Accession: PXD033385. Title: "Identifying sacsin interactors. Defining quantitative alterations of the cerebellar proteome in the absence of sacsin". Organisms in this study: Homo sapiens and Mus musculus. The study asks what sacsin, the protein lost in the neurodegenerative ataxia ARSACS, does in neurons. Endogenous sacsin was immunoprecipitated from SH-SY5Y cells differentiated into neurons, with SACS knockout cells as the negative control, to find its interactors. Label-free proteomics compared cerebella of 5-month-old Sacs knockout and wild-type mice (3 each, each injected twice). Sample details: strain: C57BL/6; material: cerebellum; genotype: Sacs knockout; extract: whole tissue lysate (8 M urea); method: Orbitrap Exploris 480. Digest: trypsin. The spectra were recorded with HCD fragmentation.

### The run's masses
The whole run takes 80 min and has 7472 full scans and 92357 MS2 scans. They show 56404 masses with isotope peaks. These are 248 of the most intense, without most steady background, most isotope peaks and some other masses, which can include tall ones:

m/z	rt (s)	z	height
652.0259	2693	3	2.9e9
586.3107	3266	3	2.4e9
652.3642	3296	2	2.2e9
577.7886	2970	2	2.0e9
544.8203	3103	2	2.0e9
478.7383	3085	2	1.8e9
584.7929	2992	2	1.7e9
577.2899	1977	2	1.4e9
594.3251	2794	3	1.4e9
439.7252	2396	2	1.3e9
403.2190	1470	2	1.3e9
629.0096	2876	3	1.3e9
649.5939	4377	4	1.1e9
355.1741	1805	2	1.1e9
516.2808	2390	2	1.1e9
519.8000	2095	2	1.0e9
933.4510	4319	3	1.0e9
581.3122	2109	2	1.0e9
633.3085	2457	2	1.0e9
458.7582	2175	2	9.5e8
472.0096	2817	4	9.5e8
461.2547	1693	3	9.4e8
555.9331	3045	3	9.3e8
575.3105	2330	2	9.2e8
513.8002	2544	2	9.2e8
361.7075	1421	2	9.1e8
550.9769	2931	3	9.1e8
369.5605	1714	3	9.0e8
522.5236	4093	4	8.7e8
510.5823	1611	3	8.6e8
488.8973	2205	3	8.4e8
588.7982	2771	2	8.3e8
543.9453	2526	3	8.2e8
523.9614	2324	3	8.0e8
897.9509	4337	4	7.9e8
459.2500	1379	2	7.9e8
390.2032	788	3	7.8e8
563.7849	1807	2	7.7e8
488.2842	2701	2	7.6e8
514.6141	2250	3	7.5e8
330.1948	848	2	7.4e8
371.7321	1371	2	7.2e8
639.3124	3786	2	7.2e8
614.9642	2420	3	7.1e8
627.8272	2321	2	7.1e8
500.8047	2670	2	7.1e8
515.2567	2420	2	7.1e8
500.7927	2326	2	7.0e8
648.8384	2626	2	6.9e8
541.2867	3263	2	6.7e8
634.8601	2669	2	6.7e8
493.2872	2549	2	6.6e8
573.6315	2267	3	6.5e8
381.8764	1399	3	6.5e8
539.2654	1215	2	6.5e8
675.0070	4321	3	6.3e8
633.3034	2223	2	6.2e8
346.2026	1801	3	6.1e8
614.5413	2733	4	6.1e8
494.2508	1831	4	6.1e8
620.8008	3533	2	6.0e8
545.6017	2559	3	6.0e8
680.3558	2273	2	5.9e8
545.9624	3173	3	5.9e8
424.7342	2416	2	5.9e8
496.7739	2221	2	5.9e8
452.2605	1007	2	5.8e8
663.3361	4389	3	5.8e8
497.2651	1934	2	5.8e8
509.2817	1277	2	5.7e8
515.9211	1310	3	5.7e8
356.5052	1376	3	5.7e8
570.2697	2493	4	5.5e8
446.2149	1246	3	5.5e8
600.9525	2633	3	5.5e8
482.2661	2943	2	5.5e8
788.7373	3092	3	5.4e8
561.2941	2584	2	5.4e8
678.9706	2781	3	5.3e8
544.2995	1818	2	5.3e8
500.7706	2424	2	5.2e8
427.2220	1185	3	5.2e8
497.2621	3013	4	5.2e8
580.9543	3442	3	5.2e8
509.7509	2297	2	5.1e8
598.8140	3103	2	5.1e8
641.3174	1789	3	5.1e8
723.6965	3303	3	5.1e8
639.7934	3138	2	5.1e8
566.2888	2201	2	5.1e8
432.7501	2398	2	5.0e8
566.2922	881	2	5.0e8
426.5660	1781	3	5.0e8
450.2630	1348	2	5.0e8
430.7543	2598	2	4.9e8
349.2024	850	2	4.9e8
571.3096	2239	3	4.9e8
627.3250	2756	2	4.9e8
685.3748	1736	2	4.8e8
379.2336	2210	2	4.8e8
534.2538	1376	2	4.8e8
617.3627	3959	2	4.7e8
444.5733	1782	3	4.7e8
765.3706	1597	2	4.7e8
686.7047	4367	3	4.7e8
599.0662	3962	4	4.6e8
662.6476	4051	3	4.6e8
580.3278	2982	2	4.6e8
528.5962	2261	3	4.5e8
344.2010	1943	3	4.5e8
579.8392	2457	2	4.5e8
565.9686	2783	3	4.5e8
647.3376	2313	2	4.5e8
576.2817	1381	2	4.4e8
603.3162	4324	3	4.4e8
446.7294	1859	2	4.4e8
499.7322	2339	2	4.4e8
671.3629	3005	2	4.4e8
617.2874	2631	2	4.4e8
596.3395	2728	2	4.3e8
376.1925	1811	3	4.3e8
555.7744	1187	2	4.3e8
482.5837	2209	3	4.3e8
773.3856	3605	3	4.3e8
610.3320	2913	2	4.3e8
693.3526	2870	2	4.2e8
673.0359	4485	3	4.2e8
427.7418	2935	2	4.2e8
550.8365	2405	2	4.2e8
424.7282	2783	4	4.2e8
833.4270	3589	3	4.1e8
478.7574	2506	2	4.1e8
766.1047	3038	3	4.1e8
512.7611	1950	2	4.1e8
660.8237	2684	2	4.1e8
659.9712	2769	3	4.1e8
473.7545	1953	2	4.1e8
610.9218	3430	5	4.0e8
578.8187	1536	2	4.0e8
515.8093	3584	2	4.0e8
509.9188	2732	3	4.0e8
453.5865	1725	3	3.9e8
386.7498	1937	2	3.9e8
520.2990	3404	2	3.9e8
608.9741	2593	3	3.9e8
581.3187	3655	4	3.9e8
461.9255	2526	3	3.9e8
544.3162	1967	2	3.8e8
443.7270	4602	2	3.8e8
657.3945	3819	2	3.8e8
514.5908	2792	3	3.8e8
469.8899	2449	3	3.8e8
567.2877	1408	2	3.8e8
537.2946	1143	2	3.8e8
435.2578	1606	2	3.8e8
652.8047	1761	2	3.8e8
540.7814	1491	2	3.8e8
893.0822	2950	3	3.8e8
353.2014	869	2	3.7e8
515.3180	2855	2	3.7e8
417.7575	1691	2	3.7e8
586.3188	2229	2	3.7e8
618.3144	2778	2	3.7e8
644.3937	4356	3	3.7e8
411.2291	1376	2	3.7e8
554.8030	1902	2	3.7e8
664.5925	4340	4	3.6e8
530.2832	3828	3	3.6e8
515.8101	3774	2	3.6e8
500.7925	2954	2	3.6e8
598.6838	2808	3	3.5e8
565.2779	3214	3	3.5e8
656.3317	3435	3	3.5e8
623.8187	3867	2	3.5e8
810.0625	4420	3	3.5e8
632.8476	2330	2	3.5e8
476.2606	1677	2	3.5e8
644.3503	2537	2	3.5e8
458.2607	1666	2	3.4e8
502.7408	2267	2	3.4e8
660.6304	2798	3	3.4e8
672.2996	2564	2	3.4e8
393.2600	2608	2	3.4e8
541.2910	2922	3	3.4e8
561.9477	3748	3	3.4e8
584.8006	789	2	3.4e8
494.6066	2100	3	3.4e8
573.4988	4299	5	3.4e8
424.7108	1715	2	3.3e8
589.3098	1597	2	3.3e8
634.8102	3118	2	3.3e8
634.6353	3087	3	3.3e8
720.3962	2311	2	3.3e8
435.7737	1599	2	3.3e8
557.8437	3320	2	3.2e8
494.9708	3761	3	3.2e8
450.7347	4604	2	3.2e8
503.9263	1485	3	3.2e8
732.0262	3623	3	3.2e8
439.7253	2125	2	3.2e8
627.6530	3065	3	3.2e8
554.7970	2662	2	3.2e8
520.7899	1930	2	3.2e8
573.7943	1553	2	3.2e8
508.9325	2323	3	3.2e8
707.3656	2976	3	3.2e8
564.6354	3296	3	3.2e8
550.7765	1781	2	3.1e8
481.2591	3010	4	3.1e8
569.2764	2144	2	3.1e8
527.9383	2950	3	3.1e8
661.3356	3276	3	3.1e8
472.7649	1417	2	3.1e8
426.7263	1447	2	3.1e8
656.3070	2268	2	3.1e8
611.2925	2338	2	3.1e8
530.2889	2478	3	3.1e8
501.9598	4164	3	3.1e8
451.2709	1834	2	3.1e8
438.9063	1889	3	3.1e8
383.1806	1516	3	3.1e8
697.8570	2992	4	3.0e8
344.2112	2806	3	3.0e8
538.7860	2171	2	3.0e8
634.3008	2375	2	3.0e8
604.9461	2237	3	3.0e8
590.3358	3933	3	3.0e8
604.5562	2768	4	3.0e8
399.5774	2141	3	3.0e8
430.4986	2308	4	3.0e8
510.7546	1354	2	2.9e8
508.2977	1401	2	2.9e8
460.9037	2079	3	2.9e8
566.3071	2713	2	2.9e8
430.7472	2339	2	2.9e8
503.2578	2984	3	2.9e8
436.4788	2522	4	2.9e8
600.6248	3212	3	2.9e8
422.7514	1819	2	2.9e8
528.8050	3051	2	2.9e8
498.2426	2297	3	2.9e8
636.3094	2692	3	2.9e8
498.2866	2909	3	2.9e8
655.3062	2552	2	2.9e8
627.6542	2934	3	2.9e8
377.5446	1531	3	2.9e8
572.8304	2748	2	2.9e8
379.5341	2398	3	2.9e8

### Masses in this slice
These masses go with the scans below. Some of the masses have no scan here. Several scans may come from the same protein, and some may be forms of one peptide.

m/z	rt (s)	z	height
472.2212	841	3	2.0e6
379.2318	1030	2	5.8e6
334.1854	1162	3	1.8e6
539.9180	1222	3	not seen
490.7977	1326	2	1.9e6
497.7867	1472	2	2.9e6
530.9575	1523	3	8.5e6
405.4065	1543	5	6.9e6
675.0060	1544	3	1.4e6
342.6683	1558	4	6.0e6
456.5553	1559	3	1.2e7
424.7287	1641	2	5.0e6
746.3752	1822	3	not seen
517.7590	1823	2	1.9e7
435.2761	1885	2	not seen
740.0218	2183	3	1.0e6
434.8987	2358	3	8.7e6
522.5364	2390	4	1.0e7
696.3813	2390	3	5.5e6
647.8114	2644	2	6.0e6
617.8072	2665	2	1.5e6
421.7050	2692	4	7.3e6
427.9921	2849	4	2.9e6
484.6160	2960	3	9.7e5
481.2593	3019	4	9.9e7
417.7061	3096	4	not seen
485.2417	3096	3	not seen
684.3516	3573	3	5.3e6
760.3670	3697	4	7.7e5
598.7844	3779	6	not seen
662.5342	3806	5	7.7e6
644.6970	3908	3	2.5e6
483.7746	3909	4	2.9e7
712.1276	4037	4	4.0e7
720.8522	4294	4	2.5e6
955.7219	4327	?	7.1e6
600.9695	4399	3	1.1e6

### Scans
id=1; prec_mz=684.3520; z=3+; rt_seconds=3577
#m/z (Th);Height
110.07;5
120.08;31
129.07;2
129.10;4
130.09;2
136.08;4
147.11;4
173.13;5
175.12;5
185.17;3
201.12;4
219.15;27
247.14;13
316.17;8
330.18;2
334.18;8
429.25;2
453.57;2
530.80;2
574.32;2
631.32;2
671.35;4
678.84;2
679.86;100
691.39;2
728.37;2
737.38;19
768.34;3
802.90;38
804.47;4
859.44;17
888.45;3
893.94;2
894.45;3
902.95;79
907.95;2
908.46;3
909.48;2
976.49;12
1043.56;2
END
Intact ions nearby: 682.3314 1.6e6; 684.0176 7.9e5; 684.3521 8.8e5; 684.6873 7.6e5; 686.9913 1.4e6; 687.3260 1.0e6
Fragment annotation: y1 at 175.12 | y9++ at 530.80 | y10++ at 574.32 | y12++ at 679.86 | y13++ at 737.38 | y14++ at 802.90 | y15++ at 859.44 | y16++ at 902.95 | y17++ at 976.49 | b2 at 247.14 | b3 at 334.18 | y9-NH3 at 1043.56 | y12-NH3++ at 671.35 | y13-H2O++ at 728.37 | y16-NH3++ at 894.45 | b3-H2O at 316.17 | b4-H2O at 429.25 | a2 at 219.15 | SL-CO internal at 173.13 | SL internal at 201.12 | Imm-F at 120.08
Best hit: VFSLMDPNSPERVAFVSR (confidence 0.99)

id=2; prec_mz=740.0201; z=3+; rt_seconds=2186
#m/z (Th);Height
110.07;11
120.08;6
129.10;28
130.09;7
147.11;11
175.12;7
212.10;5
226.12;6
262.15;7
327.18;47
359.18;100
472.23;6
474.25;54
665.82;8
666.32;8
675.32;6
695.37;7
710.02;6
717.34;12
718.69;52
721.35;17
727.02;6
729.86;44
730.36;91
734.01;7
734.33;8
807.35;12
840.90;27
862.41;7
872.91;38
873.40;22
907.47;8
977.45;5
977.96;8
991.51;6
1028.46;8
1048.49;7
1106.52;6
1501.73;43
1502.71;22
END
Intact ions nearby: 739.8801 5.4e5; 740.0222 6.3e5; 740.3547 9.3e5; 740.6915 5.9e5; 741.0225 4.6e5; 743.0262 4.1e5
Fragment annotation: y1 at 175.12 | y4 at 474.25 | y7 at 807.35 | y9 at 1048.49 | y13 at 1501.73 | b6 at 717.34 | b6++ at 359.18 | b8++ at 472.23 | b15++ at 872.91 | precursor-CH4SO+++ at 718.69 | precursor-H2O+++ at 734.01 | precursor-NH3+++ at 734.33
Best hit: RRAM[+15.9949]ADPEVQQIMSDPAMR (confidence 0.90)

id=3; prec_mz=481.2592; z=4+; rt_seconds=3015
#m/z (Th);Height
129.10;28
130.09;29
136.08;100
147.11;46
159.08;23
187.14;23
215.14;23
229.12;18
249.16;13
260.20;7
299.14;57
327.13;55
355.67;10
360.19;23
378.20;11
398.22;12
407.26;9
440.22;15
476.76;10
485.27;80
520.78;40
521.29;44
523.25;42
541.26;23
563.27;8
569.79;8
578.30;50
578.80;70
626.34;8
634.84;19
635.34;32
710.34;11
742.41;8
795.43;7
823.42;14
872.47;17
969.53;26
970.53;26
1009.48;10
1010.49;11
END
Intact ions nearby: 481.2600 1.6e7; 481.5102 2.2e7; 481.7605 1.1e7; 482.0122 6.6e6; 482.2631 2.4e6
Fragment annotation: y1 at 147.11 | y2 at 260.20 | y3 at 407.26 | y7 at 872.47 | y8 at 969.53 | y8++ at 485.27 | y9++ at 520.78 | y10++ at 578.30 | y11++ at 634.84 | b2 at 327.13 | b3 at 440.22 | b4 at 541.26 | y1-H2O at 129.10 | y1-NH3 at 130.09 | y10-NH3++ at 569.79 | b4-H2O at 523.25 | a2 at 299.14 | precursor-H2O++++ at 476.76 | IT-CO internal at 187.14 | IT internal at 215.14 | ID internal at 229.12 | YIT-H2O internal at 360.19 | YIT internal at 378.20 | PGHRD internal at 563.27 | PGHRDF internal at 710.34 | Imm-Y at 136.08 | y9++ iso1 at 521.29 | y10++ iso1 at 578.80 | y8 iso1 at 970.53
Best hit: YYITIIDAPGHRDFIK (confidence 0.99)

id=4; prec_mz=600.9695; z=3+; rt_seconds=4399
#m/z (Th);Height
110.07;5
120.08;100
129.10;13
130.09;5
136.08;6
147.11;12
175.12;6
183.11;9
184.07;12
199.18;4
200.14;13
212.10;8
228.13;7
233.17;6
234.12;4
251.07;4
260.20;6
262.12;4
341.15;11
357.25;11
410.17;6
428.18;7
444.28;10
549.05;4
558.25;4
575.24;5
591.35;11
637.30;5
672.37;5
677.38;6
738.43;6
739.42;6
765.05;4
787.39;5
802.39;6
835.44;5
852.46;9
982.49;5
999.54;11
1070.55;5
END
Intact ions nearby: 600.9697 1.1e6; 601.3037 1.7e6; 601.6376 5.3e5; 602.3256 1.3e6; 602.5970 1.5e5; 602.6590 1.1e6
Fragment annotation: y1 at 147.11 | y2 at 260.20 | y3 at 357.25 | y4 at 444.28 | y5 at 591.35 | y6 at 738.43 | y7 at 852.46 | y8 at 999.54 | y13++ at 787.39 | b2 at 228.13 | b7 at 802.39 | y1-H2O at 129.10 | y1-NH3 at 130.09 | y7-NH3 at 835.44 | y8-NH3 at 982.49 | b6-H2O at 637.30 | a2 at 200.14 | PN internal at 212.10 | FN internal at 262.12 | PNE internal at 341.15 | PNES internal at 428.18 | Imm-F at 120.08
Best hit: QVPNESFFNFFSPLK (confidence 0.99)

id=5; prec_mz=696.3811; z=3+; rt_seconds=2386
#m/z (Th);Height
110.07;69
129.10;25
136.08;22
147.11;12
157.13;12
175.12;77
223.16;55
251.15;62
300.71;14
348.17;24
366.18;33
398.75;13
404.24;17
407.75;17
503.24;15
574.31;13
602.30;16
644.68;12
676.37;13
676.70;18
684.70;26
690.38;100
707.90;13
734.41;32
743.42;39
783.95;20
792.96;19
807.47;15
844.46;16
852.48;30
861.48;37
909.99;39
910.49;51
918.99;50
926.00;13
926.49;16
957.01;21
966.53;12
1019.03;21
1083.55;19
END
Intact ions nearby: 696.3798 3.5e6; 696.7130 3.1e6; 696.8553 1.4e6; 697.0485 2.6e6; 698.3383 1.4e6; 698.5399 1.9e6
Fragment annotation: y1 at 175.12 | y4++ at 300.71 | y6++ at 407.75 | y12++ at 707.90 | y13++ at 743.42 | y14++ at 792.96 | y15++ at 861.48 | y16++ at 918.99 | b2 at 251.15 | b3 at 366.18 | b4 at 503.24 | b5 at 602.30 | b17++ at 957.01 | y6-H2O++ at 398.75 | y13-H2O++ at 734.41 | y14-H2O++ at 783.95 | y15-H2O++ at 852.48 | y16-H2O++ at 909.99 | y16-NH3++ at 910.49 | y17-H2O++ at 966.53 | b3-H2O at 348.17 | a2 at 223.16 | a5 at 574.31 | precursor-H2O+++ at 690.38 | Imm-H at 110.07
Best hit: HLDHVAALFPGDVDRLRR (confidence 0.90)

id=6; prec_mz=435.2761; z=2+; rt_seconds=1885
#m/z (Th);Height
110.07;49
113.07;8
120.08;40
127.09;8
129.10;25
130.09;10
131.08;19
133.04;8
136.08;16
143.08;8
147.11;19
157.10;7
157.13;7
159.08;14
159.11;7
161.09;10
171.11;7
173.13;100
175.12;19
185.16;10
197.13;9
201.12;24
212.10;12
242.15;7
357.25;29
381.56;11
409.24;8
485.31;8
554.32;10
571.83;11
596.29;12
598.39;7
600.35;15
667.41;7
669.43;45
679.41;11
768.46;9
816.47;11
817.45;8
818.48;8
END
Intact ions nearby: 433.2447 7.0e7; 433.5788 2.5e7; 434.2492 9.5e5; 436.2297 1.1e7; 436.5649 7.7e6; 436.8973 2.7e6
Fragment annotation: y1 at 147.11 | y3 at 357.25 | y5 at 485.31 | y6 at 598.39 | y7 at 669.43 | b2 at 201.12 | y1-H2O at 129.10 | y1-NH3 at 130.09 | a2 at 173.13 | ALG internal at 242.15
Best hit: TVALGAPLK (confidence 0.99)

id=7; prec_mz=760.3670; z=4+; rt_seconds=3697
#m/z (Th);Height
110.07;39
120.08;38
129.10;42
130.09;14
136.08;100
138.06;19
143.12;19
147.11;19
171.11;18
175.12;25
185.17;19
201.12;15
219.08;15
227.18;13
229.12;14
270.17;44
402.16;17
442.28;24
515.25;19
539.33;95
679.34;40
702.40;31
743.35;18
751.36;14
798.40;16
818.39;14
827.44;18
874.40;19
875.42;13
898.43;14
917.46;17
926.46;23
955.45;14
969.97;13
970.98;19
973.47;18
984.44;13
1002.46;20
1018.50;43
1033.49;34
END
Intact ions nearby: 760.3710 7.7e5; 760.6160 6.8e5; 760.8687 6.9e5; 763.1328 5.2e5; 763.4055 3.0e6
Fragment annotation: y1 at 175.12 | y4 at 442.28 | y5 at 539.33 | y5++ at 270.17 | y18++ at 1033.49 | b5 at 402.16 | b6 at 515.25 | b8 at 743.35 | b9 at 874.40 | b10 at 973.47 | b10-H2O at 955.45 | LG-CO internal at 143.12 | LG internal at 171.11 | VE-CO internal at 201.12 | VE internal at 229.12 | Imm-F at 120.08 | Imm-Y at 136.08
Best hit: SGDAAIVEMVPGKPM[+15.9949]C[+57.0215]VESFSQYPPLGR (confidence 0.90)

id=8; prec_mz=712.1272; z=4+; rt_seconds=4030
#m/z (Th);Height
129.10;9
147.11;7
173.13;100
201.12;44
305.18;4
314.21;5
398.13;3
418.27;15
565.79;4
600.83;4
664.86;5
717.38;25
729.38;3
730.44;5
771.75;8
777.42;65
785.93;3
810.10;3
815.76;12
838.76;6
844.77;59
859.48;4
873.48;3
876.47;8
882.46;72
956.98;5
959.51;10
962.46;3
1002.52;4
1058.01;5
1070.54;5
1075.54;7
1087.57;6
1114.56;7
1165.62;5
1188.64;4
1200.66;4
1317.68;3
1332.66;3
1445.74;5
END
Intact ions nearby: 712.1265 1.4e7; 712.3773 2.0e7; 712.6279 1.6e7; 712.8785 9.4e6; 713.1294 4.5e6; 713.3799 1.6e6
Fragment annotation: y1 at 147.11 | y3 at 305.18 | y4 at 418.27 | y7 at 717.38 | y9 at 959.51 | y10 at 1087.57 | y11 at 1200.66 | y11++ at 600.83 | y12++ at 664.86 | y13++ at 729.38 | y14++ at 785.93 | y20++ at 1165.62 | y20+++ at 777.42 | y21+++ at 815.76 | y22+++ at 844.77 | y23+++ at 882.46 | b2 at 201.12 | b3 at 314.21 | b20+++ at 771.75 | y1-H2O at 129.10 | y10-NH3 at 1070.54 | a2 at 173.13
Best hit: SLLSDPTYRELIEQLQNKPSDLGTK (confidence 0.99)

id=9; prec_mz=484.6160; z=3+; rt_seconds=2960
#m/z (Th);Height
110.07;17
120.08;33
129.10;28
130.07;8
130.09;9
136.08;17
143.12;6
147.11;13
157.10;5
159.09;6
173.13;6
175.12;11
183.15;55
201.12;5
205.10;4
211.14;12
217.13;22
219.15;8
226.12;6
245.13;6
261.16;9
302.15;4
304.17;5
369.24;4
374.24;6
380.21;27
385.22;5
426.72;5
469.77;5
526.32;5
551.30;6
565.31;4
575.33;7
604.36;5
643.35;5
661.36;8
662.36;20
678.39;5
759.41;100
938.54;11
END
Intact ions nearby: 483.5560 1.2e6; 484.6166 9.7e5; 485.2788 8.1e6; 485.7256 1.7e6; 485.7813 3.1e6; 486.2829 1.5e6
Fragment annotation: y1 at 147.11 | y2 at 261.16 | y3 at 374.24 | y6++ at 369.24 | y8 at 938.54 | y8++ at 469.77 | y9++ at 526.32 | y11++ at 604.36 | b2 at 245.13 | b3 at 302.15 | b8++ at 426.72 | y1-H2O at 129.10 | y1-NH3 at 130.09 | a2 at 217.13 | FGV internal at 304.17 | Imm-H at 110.07 | Imm-F at 120.08
Best hit: PFGVISNHLILNK (confidence 0.99)

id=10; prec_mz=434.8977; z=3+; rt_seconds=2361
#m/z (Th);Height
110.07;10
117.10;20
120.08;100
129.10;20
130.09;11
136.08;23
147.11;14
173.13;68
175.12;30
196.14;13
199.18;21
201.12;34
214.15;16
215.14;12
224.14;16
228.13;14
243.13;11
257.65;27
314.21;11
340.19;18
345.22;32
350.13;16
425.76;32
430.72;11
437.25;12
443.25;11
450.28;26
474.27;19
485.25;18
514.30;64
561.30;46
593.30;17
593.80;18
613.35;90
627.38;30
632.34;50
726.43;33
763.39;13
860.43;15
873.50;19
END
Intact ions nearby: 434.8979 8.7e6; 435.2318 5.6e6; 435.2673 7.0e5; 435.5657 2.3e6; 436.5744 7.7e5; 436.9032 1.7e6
Fragment annotation: y1 at 175.12 | y3 at 345.22 | y4 at 474.27 | y5 at 561.30 | y6 at 632.34 | y8 at 860.43 | y8++ at 430.72 | b2 at 201.12 | b3 at 314.21 | b4 at 443.25 | a2 at 173.13 | IEP internal at 340.19
Best hit: TVIEPMASEGLR (confidence 0.90)

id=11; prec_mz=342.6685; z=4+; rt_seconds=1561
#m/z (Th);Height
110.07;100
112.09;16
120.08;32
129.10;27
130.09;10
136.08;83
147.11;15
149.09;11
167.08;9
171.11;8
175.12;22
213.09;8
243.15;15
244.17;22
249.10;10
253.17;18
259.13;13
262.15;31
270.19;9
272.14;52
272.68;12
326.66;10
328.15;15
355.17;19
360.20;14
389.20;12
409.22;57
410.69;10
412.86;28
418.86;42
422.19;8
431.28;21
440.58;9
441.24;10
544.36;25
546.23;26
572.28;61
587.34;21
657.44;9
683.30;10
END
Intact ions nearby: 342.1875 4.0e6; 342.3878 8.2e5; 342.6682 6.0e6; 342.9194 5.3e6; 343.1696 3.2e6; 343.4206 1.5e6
Fragment annotation: y1 at 175.12 | y2 at 262.15 | y3 at 409.22 | y4 at 572.28 | y5++ at 355.17 | y9+++ at 418.86 | b2 at 270.19 | y6-H2O++ at 410.69 | b2-NH3 at 253.17 | REME internal at 546.23 | Imm-H at 110.07 | Imm-R-NH3 at 112.09 | Imm-F at 120.08 | Imm-Y at 136.08
Best hit: LREMEHYFSR (confidence 0.99)

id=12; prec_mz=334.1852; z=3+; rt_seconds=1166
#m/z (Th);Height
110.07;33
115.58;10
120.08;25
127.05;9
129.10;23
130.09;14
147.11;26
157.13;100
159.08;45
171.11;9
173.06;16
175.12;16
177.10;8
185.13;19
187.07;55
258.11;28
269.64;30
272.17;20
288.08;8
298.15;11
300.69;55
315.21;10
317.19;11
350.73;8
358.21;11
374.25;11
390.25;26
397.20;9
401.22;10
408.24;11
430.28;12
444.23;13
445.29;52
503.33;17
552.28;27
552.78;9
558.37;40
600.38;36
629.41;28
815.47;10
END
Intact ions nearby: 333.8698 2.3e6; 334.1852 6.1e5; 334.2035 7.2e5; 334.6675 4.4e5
Fragment annotation: y1 at 147.11 | y3 at 390.25 | y4 at 503.33 | y5 at 600.38 | y5++ at 300.69 | y6++ at 358.21 | y8++ at 444.23 | b2 at 171.11 | y1-H2O at 129.10 | y1-NH3 at 130.09 | GDD internal at 288.08
Best hit: LGDDPLSRK (confidence 0.99)
Another precursor seems to contribute: AIDAALAARK/3 at m/z 333.87, with b2 at 185.13 | y3 at 374.25 | y4 at 445.29 | y5 at 558.37 | y6 at 629.41 | y8 at 815.47

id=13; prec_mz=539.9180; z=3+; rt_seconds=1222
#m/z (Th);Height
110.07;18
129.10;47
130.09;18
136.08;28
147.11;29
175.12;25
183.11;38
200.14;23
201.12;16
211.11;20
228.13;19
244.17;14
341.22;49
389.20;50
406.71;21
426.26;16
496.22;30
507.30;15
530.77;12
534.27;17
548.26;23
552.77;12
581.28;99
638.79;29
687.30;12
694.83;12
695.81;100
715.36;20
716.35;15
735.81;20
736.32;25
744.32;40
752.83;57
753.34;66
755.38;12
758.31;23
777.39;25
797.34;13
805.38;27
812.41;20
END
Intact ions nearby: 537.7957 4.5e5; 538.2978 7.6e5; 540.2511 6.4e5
Fragment annotation: y1 at 175.12 | y8++ at 496.22 | y9++ at 552.77 | y10++ at 581.28 | y11++ at 638.79 | y12++ at 695.81 | y13++ at 752.83 | b2 at 228.13 | y12-NH3++ at 687.30 | y13-NH3++ at 744.32 | b2-NH3 at 211.11 | b10-NH3++ at 548.26 | a2 at 200.14 | y13++ iso1 at 753.34
Best hit: LNNDGLEEARNC[+57.0215]GR (confidence 0.99)

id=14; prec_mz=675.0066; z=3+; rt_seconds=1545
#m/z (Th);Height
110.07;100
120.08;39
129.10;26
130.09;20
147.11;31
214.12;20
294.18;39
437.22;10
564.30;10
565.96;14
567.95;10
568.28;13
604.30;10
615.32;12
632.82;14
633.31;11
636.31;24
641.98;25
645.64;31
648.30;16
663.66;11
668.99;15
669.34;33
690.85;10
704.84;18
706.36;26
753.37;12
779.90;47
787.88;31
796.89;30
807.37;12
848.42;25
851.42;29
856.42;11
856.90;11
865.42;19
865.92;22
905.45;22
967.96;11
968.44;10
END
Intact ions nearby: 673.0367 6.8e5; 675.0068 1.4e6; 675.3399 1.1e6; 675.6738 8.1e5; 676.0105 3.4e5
Fragment annotation: y1 at 147.11 | y2 at 294.18 | y5 at 615.32 | y9++ at 564.30 | y10++ at 632.82 | y11++ at 706.36 | y12++ at 779.90 | y13++ at 848.42 | y13+++ at 565.96 | y14++ at 905.45 | y15+++ at 641.98 | b2 at 214.12 | b10++ at 648.30 | b11++ at 704.84 | b12++ at 753.37 | b13++ at 796.89 | b14++ at 865.42 | y1-H2O at 129.10 | y1-NH3 at 130.09 | b13-H2O++ at 787.88 | b14-H2O++ at 856.42 | b14-NH3++ at 856.90 | precursor-H2O+++ at 668.99 | precursor-NH3+++ at 669.34 | Imm-H at 110.07 | Imm-F at 120.08 | b14++ iso1 at 865.92
Best hit: VNNHFFHRENLPSHFK (confidence 0.99)

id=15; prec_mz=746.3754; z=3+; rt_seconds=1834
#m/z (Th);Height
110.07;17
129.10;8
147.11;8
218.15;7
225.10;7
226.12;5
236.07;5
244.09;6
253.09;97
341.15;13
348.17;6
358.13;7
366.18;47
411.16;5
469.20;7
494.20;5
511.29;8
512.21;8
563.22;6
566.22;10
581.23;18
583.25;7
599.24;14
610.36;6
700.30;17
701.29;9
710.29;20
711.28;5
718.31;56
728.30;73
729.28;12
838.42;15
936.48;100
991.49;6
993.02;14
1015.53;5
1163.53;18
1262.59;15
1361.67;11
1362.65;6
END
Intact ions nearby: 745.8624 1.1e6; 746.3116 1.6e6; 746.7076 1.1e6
Fragment annotation: y1 at 147.11 | y2 at 218.15 | y9 at 991.49 | y11 at 1163.53 | y12 at 1262.59 | y13 at 1361.67 | y16++ at 838.42 | y18++ at 936.48 | y19++ at 993.02 | b2 at 253.09 | b3 at 366.18 | y1-H2O at 129.10 | b3-H2O at 348.17 | a2 at 225.10 | PVSQV internal at 511.29 | PVSQVV internal at 610.36 | Imm-H at 110.07
Best hit: DHLPVSQVVVGDTDRQGSEAK (confidence 0.90)

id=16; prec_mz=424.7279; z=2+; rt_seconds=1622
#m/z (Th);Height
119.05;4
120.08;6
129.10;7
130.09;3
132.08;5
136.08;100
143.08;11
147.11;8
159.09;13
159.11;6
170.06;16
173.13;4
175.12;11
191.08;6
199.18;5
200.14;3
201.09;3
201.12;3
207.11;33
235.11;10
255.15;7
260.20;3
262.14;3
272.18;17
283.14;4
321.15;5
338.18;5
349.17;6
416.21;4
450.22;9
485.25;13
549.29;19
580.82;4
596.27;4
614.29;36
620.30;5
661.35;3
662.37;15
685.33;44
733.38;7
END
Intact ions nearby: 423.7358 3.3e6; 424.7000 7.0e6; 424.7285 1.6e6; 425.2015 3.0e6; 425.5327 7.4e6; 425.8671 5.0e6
Fragment annotation: y1 at 147.11 | y2 at 262.14 | y3 at 349.17 | y4 at 450.22 | y5 at 549.29 | y6 at 662.37 | y1-H2O at 129.10 | y1-NH3 at 130.09 | a2 at 272.18 | precursor-NH3++ at 416.21 | Imm-W at 159.09
Best hit: WIVTSDK (confidence 0.99)

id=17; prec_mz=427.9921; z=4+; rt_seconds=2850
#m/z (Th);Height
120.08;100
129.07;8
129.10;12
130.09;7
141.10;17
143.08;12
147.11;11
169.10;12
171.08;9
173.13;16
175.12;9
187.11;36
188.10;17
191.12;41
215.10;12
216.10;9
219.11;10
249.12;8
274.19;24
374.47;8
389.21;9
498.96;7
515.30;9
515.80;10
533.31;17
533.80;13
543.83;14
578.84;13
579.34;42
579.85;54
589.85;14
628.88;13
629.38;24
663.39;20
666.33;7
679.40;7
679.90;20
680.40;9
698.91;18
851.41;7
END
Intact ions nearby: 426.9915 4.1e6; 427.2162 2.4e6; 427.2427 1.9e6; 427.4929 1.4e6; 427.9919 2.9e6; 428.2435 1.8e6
Fragment annotation: y1 at 147.11 | y9++ at 533.31 | y10++ at 589.85 | y11++ at 663.39 | y12++ at 698.91 | b2 at 216.10 | y1-H2O at 129.10 | y1-NH3 at 130.09 | a2 at 188.10 | Imm-F at 120.08
Best hit: NTPAFLAERLHQALK (confidence 0.90)

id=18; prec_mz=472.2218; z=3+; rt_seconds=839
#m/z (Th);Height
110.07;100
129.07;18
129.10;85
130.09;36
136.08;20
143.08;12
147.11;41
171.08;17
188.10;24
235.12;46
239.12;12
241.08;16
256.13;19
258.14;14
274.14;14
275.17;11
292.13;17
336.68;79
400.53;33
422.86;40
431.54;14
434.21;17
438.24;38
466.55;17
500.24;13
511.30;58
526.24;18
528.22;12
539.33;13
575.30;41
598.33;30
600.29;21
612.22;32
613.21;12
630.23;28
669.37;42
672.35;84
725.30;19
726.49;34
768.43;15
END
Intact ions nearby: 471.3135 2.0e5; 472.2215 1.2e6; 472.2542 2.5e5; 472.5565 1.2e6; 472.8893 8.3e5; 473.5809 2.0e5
Fragment annotation: y1 at 147.11 | y2 at 275.17 | y3 at 438.24 | y4 at 575.30 | y5 at 672.35 | y5++ at 336.68 | y10++ at 600.29 | y10+++ at 400.53 | y11+++ at 434.21 | b6 at 630.23 | y1-H2O at 129.10 | y1-NH3 at 130.09 | y2-NH3 at 258.14 | b6-H2O at 612.22 | b6-NH3 at 613.21 | b7-H2O at 725.30 | a2 at 188.10 | precursor-NH3+++ at 466.55 | PH internal at 235.12 | TH internal at 239.12 | HC internal at 241.08 | YQ internal at 292.13 | PHYQ internal at 526.24 | Imm-H at 110.07 | Imm-Y at 136.08
Best hit: NTHCSSLPHYQK (confidence 0.99)

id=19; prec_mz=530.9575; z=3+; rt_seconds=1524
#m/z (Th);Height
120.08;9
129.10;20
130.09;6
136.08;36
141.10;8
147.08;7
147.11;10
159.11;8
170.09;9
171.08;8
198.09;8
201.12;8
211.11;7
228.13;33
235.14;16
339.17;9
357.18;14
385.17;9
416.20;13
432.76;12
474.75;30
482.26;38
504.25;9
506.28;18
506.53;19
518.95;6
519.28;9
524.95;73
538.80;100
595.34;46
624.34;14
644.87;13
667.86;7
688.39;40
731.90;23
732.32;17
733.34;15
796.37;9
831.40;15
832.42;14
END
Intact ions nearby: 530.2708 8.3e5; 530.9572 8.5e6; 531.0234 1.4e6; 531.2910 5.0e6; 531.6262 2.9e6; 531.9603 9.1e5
Fragment annotation: y1 at 147.11 | y6++ at 432.76 | y8++ at 538.80 | y9++ at 595.34 | y10++ at 644.87 | y11++ at 688.39 | y12++ at 731.90 | y1-H2O at 129.10 | y1-NH3 at 130.09 | b2-H2O at 198.09 | b4-NH3 at 385.17 | precursor-H2O+++ at 524.95 | Imm-Y at 136.08
Best hit: QSSVIPDREYLRK (confidence 0.99)

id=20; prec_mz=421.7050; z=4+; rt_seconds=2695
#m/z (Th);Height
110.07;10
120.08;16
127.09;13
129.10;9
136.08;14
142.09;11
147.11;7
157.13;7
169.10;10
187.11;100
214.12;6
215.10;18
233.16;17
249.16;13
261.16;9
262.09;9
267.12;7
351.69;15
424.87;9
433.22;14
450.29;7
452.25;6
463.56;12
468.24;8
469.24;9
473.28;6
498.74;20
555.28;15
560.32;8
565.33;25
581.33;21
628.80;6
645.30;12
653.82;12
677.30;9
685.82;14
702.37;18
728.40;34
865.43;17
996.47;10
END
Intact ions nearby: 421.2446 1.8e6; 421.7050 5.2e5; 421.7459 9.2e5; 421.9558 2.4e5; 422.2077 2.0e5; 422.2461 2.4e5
Fragment annotation: y1 at 147.11 | y5 at 702.37 | y5++ at 351.69 | y6 at 865.43 | y6++ at 433.22 | y7 at 996.47 | y7++ at 498.74 | y8++ at 555.28 | y9++ at 628.80 | y10++ at 685.82 | b2 at 215.10 | y1-H2O at 129.10 | y10-CH4SO++ at 653.82 | y10-NH3++ at 677.30 | a2 at 187.11 | VN internal at 214.12 | NM[+15.9949] internal at 262.09 | Imm-H at 110.07 | Imm-F at 120.08 | Imm-Y at 136.08
Best hit: DVVNM[+15.9949]LMYHDRFK (confidence 0.99)

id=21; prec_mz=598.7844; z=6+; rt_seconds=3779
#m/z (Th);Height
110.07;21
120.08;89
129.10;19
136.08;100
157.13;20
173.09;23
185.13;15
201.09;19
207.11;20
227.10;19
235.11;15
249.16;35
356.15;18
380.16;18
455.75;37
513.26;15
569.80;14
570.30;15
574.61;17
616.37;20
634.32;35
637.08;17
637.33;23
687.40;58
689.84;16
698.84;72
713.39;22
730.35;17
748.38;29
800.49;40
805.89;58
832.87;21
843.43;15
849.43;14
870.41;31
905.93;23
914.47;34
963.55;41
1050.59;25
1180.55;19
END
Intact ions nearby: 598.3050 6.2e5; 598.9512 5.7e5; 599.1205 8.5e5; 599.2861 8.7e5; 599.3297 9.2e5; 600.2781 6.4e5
Fragment annotation: y7++ at 455.75 | y8++ at 513.26 | y9++ at 569.80 | y10++ at 634.32 | y11++ at 698.84 | y12++ at 748.38 | y13++ at 805.89 | y14++ at 870.41 | y15++ at 905.93 | b2 at 201.09 | b11 at 1180.55 | b15++ at 832.87 | y11-H2O++ at 689.84 | a2 at 173.09 | PEE internal at 356.15 | Imm-H at 110.07 | y9++ iso1 at 570.30
Best hit: EAGHGTQKEEIPEEELAEDVEEIDHAERELR (confidence 0.90)

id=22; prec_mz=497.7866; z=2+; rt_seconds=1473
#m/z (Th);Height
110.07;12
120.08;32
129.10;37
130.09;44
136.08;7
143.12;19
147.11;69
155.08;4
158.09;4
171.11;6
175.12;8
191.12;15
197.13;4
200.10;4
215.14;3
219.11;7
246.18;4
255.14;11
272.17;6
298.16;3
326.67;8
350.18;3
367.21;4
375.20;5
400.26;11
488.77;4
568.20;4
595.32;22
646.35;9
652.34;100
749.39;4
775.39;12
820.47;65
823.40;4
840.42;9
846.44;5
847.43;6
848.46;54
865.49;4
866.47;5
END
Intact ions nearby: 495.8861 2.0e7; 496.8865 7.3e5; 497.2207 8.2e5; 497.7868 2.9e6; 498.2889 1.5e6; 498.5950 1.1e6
Fragment annotation: y1 at 147.11 | y2 at 246.18 | y4 at 400.26 | b3 at 367.21 | b5 at 595.32 | b5++ at 298.16 | b6 at 652.34 | b6++ at 326.67 | b7 at 749.39 | b7++ at 375.20 | b8 at 848.46 | y1-H2O at 129.10 | y1-NH3 at 130.09 | b3-NH3 at 350.18 | a8 at 820.47 | GP internal at 155.08 | PV internal at 197.13
Best hit: [-17.0265]-QVRVEGPVK (confidence 0.98)

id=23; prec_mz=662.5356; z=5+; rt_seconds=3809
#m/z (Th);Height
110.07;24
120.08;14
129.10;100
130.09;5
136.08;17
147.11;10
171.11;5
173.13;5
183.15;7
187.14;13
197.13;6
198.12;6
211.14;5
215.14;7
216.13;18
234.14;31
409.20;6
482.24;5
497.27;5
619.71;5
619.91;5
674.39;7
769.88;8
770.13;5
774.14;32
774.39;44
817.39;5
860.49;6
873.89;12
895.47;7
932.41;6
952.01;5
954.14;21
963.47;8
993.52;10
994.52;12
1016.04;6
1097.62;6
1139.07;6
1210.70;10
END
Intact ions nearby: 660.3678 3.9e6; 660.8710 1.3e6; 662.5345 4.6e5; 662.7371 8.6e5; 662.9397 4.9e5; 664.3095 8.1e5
Fragment annotation: y1 at 147.11 | y2 at 234.14 | y7 at 817.39 | y7++ at 409.20 | y8 at 932.41 | y15++ at 873.89 | b2 at 216.13 | y1-H2O at 129.10 | y1-NH3 at 130.09 | b2-H2O at 198.12 | b17-NH3++ at 994.52 | Imm-H at 110.07 | Imm-F at 120.08
Best hit: SKPLLFRPIMELHPEDTLQMDSHMLDSK (confidence 0.60); else something else (confidence 0.40)

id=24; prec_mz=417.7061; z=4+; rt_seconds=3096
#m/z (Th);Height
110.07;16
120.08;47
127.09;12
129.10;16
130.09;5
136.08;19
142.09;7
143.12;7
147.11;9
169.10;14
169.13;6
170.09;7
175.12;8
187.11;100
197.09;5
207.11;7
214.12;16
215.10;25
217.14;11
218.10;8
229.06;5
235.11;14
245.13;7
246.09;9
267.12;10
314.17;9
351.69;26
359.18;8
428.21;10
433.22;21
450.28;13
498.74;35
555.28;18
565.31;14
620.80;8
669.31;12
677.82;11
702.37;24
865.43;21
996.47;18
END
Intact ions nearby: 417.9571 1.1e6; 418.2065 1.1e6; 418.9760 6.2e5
Relative to scan 20, the neutral mass is about 16.00 Da lighter. Recurring here: that scan's y1, y5, y5++, y6, y6++, y7, y7++ and y8++. Shifted by that mass, divided by the ion's charge: scan 20's y9++ to 620.80, y10++ to 677.82.
Fragment annotation: y1 at 147.11 | y3 at 450.28 | y4 at 565.31 | y5 at 702.37 | y5++ at 351.69 | y6 at 865.43 | y6++ at 433.22 | y7 at 996.47 | y7++ at 498.74 | y8++ at 555.28 | y9++ at 620.80 | y10++ at 677.82 | b2 at 215.10 | b3 at 314.17 | b4 at 428.21 | y1-H2O at 129.10 | y1-NH3 at 130.09 | y10-NH3++ at 669.31 | b2-H2O at 197.09 | a2 at 187.11 | VN internal at 214.12 | ML-CO internal at 217.14 | NM-CO internal at 218.10 | ML internal at 245.13 | NM internal at 246.09 | NML internal at 359.18 | Imm-H at 110.07 | Imm-F at 120.08 | Imm-Y at 136.08
Best hit: DVVNMLMYHDRFK (confidence 0.99)

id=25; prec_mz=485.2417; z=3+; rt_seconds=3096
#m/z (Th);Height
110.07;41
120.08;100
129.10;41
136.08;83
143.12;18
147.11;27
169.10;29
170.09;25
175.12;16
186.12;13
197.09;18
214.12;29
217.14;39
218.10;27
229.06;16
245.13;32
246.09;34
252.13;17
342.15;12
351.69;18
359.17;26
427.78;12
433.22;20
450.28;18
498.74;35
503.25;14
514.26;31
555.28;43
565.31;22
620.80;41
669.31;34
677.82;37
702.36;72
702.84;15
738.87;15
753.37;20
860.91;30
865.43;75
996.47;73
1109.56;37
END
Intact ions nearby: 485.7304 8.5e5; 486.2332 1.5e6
Against scan 24, this peptide measures about 214.09 Da lighter. Recurring here: scan 24's y5++, y6, y6++, y7, y7++, y8++, y9++ and y10++. Shifted by that mass: that scan's b4 to 214.12 (b2 here).
Fragment annotation: y1 at 147.11 | y3 at 450.28 | y4 at 565.31 | y5 at 702.36 | y5++ at 351.69 | y6 at 865.43 | y6++ at 433.22 | y7 at 996.47 | y7++ at 498.74 | y8 at 1109.56 | y8++ at 555.28 | y9++ at 620.80 | y10++ at 677.82 | b2 at 214.12 | y1-H2O at 129.10 | y10-NH3++ at 669.31 | b2-NH3 at 197.09 | a2 at 186.12 | ML-CO internal at 217.14 | NM-CO internal at 218.10 | ML internal at 245.13 | NM internal at 246.09 | NML internal at 359.17 | Imm-H at 110.07 | Imm-F at 120.08 | Imm-Y at 136.08
Best hit: VNMLMYHDRFK (confidence 0.99)

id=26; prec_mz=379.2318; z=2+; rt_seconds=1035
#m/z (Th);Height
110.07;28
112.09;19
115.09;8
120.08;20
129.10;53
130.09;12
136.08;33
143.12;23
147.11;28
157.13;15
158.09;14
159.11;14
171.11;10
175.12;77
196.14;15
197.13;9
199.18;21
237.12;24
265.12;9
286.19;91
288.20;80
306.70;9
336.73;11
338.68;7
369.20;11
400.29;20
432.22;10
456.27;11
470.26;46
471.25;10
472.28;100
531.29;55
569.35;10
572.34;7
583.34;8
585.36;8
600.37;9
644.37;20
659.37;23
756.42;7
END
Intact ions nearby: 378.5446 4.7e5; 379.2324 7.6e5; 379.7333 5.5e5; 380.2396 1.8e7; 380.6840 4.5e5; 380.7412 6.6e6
Fragment annotation: y1 at 175.12 | y2 at 288.20 | y5 at 531.29 | y6 at 644.37 | b5 at 470.26 | b6 at 583.34 | y1-NH3 at 158.09 | a2 at 199.18 | Imm-R-NH3 at 112.09
Best hit: IIGADLR (confidence 0.35); else ILGADLR (confidence 0.10); else something else (confidence 0.55)
These differ only by I and L, which have the same mass.

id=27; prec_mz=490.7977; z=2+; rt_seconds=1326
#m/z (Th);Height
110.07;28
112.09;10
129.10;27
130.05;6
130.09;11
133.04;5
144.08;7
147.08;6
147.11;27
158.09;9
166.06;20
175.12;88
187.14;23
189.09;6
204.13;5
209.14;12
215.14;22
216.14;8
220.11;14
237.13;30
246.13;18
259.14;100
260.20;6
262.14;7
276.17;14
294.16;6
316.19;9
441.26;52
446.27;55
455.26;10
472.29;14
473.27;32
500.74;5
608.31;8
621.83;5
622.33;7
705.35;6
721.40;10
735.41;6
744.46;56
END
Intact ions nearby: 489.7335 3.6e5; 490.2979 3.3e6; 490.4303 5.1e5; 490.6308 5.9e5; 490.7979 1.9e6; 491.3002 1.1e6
Fragment annotation: y1 at 147.11 | y2 at 260.20 | y7 at 744.46 | y8++ at 441.26 | b2 at 237.13 | b3 at 294.16 | b6 at 608.31 | b7 at 721.40 | y1-H2O at 129.10 | y1-NH3 at 130.09 | a2 at 209.14 | Imm-H at 110.07
Best hit: VHGVSQLIK (confidence 0.99)

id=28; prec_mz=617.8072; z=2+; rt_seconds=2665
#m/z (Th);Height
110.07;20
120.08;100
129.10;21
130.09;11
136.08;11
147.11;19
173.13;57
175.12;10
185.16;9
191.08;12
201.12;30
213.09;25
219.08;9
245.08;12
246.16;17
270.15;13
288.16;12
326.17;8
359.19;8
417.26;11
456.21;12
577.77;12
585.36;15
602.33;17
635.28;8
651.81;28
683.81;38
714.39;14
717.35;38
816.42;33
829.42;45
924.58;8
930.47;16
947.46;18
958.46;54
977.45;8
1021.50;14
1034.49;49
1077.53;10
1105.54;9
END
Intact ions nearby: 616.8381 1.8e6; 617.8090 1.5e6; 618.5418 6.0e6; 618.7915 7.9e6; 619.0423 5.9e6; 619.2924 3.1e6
Fragment annotation: y1 at 175.12 | y2 at 246.16 | y5 at 602.33 | y6 at 717.35 | y7 at 816.42 | y8 at 947.46 | y9 at 1034.49 | b2 at 201.12 | b3 at 288.16 | b3-H2O at 270.15 | a2 at 173.13
Best hit: SLSMVDLQDAR (confidence 0.99)
Another precursor seems to contribute: LRFPAEDEFPDLSSHNNHM[+15.9949]AK/4 at m/z 618.54, with y1 at 147.11 | b3 at 417.26 | b6 at 714.39 | b7 at 829.42 | b8 at 958.46 | b9 at 1105.54

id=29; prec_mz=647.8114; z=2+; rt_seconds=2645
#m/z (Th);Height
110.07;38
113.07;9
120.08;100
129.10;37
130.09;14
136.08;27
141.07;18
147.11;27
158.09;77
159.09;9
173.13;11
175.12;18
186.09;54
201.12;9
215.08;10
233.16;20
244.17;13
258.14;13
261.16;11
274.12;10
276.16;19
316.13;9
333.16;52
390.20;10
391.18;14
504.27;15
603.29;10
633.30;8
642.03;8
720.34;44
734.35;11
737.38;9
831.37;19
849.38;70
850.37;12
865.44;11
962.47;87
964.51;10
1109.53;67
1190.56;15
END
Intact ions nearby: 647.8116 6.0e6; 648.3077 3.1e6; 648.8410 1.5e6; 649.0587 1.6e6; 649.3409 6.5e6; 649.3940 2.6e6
Fragment annotation: y1 at 147.11 | y2 at 276.16 | y3 at 391.18 | y4 at 504.27 | y5 at 633.30 | y6 at 720.34 | y7 at 849.38 | y8 at 962.47 | y9 at 1109.53 | b2 at 186.09 | b3 at 333.16 | y1-H2O at 129.10 | y1-NH3 at 130.09 | y2-H2O at 258.14 | y7-H2O at 831.37 | b3-NH3 at 316.13 | a2 at 158.09 | FL-CO internal at 233.16 | FL internal at 261.16 | Imm-F at 120.08
Best hit: NAFLESELDEK (confidence 0.99)

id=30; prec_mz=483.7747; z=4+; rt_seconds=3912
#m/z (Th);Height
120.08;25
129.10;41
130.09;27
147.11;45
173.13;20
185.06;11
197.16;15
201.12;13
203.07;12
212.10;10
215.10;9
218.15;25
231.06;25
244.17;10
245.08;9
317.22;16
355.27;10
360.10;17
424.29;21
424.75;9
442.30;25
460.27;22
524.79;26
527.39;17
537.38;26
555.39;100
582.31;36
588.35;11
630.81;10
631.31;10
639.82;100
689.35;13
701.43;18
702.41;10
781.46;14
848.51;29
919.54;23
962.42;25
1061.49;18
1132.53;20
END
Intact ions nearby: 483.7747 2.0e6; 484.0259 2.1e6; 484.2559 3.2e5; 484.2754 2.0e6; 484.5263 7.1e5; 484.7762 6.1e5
Fragment annotation: y1 at 147.11 | y2 at 218.15 | y3 at 317.22 | y5 at 588.35 | y6 at 701.43 | y7++ at 424.75 | y8 at 919.54 | y8++ at 460.27 | y9++ at 524.79 | y10++ at 582.31 | y11++ at 639.82 | y12++ at 689.35 | b3 at 355.27 | b4 at 442.30 | b5 at 555.39 | y1-H2O at 129.10 | y1-NH3 at 130.09 | y2-NH3 at 201.12 | y11-H2O++ at 630.81 | y11-NH3++ at 631.31 | b4-H2O at 424.29 | b5-H2O at 537.38 | a5 at 527.39 | DD-CO internal at 203.07 | VD internal at 215.10 | DD internal at 231.06 | DE internal at 245.08 | DDE internal at 360.10 | Imm-F at 120.08
Best hit: KLLSLVDDEAFIRDVAK (confidence 0.99)

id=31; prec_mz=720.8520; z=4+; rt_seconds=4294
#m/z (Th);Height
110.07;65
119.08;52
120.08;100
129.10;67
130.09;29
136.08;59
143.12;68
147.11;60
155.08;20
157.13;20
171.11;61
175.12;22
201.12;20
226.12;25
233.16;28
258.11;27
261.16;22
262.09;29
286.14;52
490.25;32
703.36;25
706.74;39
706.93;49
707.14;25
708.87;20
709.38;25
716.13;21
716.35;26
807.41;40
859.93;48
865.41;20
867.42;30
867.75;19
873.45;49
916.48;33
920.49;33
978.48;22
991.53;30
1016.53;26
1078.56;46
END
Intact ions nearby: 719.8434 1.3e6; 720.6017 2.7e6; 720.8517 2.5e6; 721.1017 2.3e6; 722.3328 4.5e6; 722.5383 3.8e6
Fragment annotation: y1 at 147.11 | y14++ at 859.93 | y15++ at 916.48 | y17++ at 1016.53 | y22+++ at 873.45 | b2 at 262.09 | y1-H2O at 129.10 | y1-NH3 at 130.09 | precursor-NH3++++ at 716.35 | Imm-H at 110.07 | Imm-F at 120.08 | Imm-Y at 136.08
Best hit: TC[+57.0215]AYTNHTVLPEALERWPVSMFEK at M+1 (confidence 0.60); else something else (confidence 0.40)

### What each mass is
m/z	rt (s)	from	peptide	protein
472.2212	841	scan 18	NTHCSSLPHYQK	Matr3
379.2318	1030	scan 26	IIGADLR (only a guess)	Lcmt1, if the peptide is right
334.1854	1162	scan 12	LGDDPLSRK	Eif3a
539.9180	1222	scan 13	LNNDGLEEARNC[+57.0215]GR	Bpgm
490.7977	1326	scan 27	VHGVSQLIK	Lcmt1
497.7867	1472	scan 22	[-17.0265]-QVRVEGPVK	Pnpo
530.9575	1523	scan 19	QSSVIPDREYLRK	Pnpo
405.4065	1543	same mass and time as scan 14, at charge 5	VNNHFFHRENLPSHFK	Pip4k2c
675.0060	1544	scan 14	VNNHFFHRENLPSHFK	Pip4k2c
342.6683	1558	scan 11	LREMEHYFSR	Pgm3
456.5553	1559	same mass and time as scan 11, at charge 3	LREMEHYFSR	Pgm3
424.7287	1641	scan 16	WIVTSDK	Ndufaf1
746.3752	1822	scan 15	DHLPVSQVVVGDTDRQGSEAK	Cntnap2
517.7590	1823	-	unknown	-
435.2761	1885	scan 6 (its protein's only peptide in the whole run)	TVALGAPLK	Cnnm3 (rests on one peptide)
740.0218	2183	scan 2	RRAM[+15.9949]ADPEVQQIMSDPAMR	Stip1
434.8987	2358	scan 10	TVIEPMASEGLR	Atp2b1
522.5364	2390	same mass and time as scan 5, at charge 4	HLDHVAALFPGDVDRLRR	Pygb
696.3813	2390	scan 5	HLDHVAALFPGDVDRLRR	Pygb
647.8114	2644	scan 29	NAFLESELDEK	Ndel1 (or a close relative)
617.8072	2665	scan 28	SLSMVDLQDAR	Dab2ip
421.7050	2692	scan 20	DVVNM[+15.9949]LMYHDRFK	Pygb
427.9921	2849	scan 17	NTPAFLAERLHQALK	Anxa3
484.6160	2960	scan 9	PFGVISNHLILNK	Matr3
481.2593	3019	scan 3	YYITIIDAPGHRDFIK	Eef1a2
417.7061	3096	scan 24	DVVNMLMYHDRFK	Pygb
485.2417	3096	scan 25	VNMLMYHDRFK	Pygb
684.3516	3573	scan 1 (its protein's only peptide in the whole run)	VFSLMDPNSPERVAFVSR	Get4 (rests on one peptide)
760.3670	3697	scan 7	SGDAAIVEMVPGKPM[+15.9949]C[+57.0215]VESFSQYPPLGR	Eef1a2
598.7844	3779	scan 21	EAGHGTQKEEIPEEELAEDVEEIDHAERELR	Atp2b1
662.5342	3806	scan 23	SKPLLFRPIMELHPEDTLQMDSHMLDSK (uncertain)	Lcmt1, if the peptide is right
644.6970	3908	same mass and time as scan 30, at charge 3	KLLSLVDDEAFIRDVAK	Pygb
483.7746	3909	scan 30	KLLSLVDDEAFIRDVAK	Pygb
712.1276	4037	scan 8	SLLSDPTYRELIEQLQNKPSDLGTK	Stip1
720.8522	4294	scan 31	TC[+57.0215]AYTNHTVLPEALERWPVSMFEK at M+1 (uncertain)	Pygb, if the peptide is right
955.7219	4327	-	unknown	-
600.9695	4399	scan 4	QVPNESFFNFFSPLK	Nap1l4

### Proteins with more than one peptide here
- Scans 2 and 8: 2 peptides of Stress-induced-phosphoprotein 1 (Stip1, Q60864). These scans cover residues 145-169 and 487-505 of its 543 residues.
- Scans 3 and 7: 2 peptides of Elongation factor 1-alpha 2 (Eef1a2, P62631). These scans cover residues 85-100 and 396-423 of its 463 residues.
- Scans 5, 20, 24, 25 and 30: 4 peptides of Glycogen phosphorylase, brain form (Pygb, Q8CI94). These scans cover residues 411-428, 521-537 and 761-773 of its 843 residues. Scan 31 may belong here too.
- Scans 9 and 18: 2 peptides of Matrin-3 (Matr3, Q8K310). These scans cover residues 421-433 and 817-828 of its 846 residues.
- Scans 10 and 21: 2 peptides of Plasma membrane calcium-transporting ATPase 1 (Atp2b1, G5E829). These scans cover residues 635-646 and 1071-1101 of its 1220 residues.
- Scans 19 and 22: 2 peptides of Pyridoxine-5'-phosphate oxidase (Pnpo, Q91XF0). These scans cover residues 139-147 and 174-186 of its 261 residues.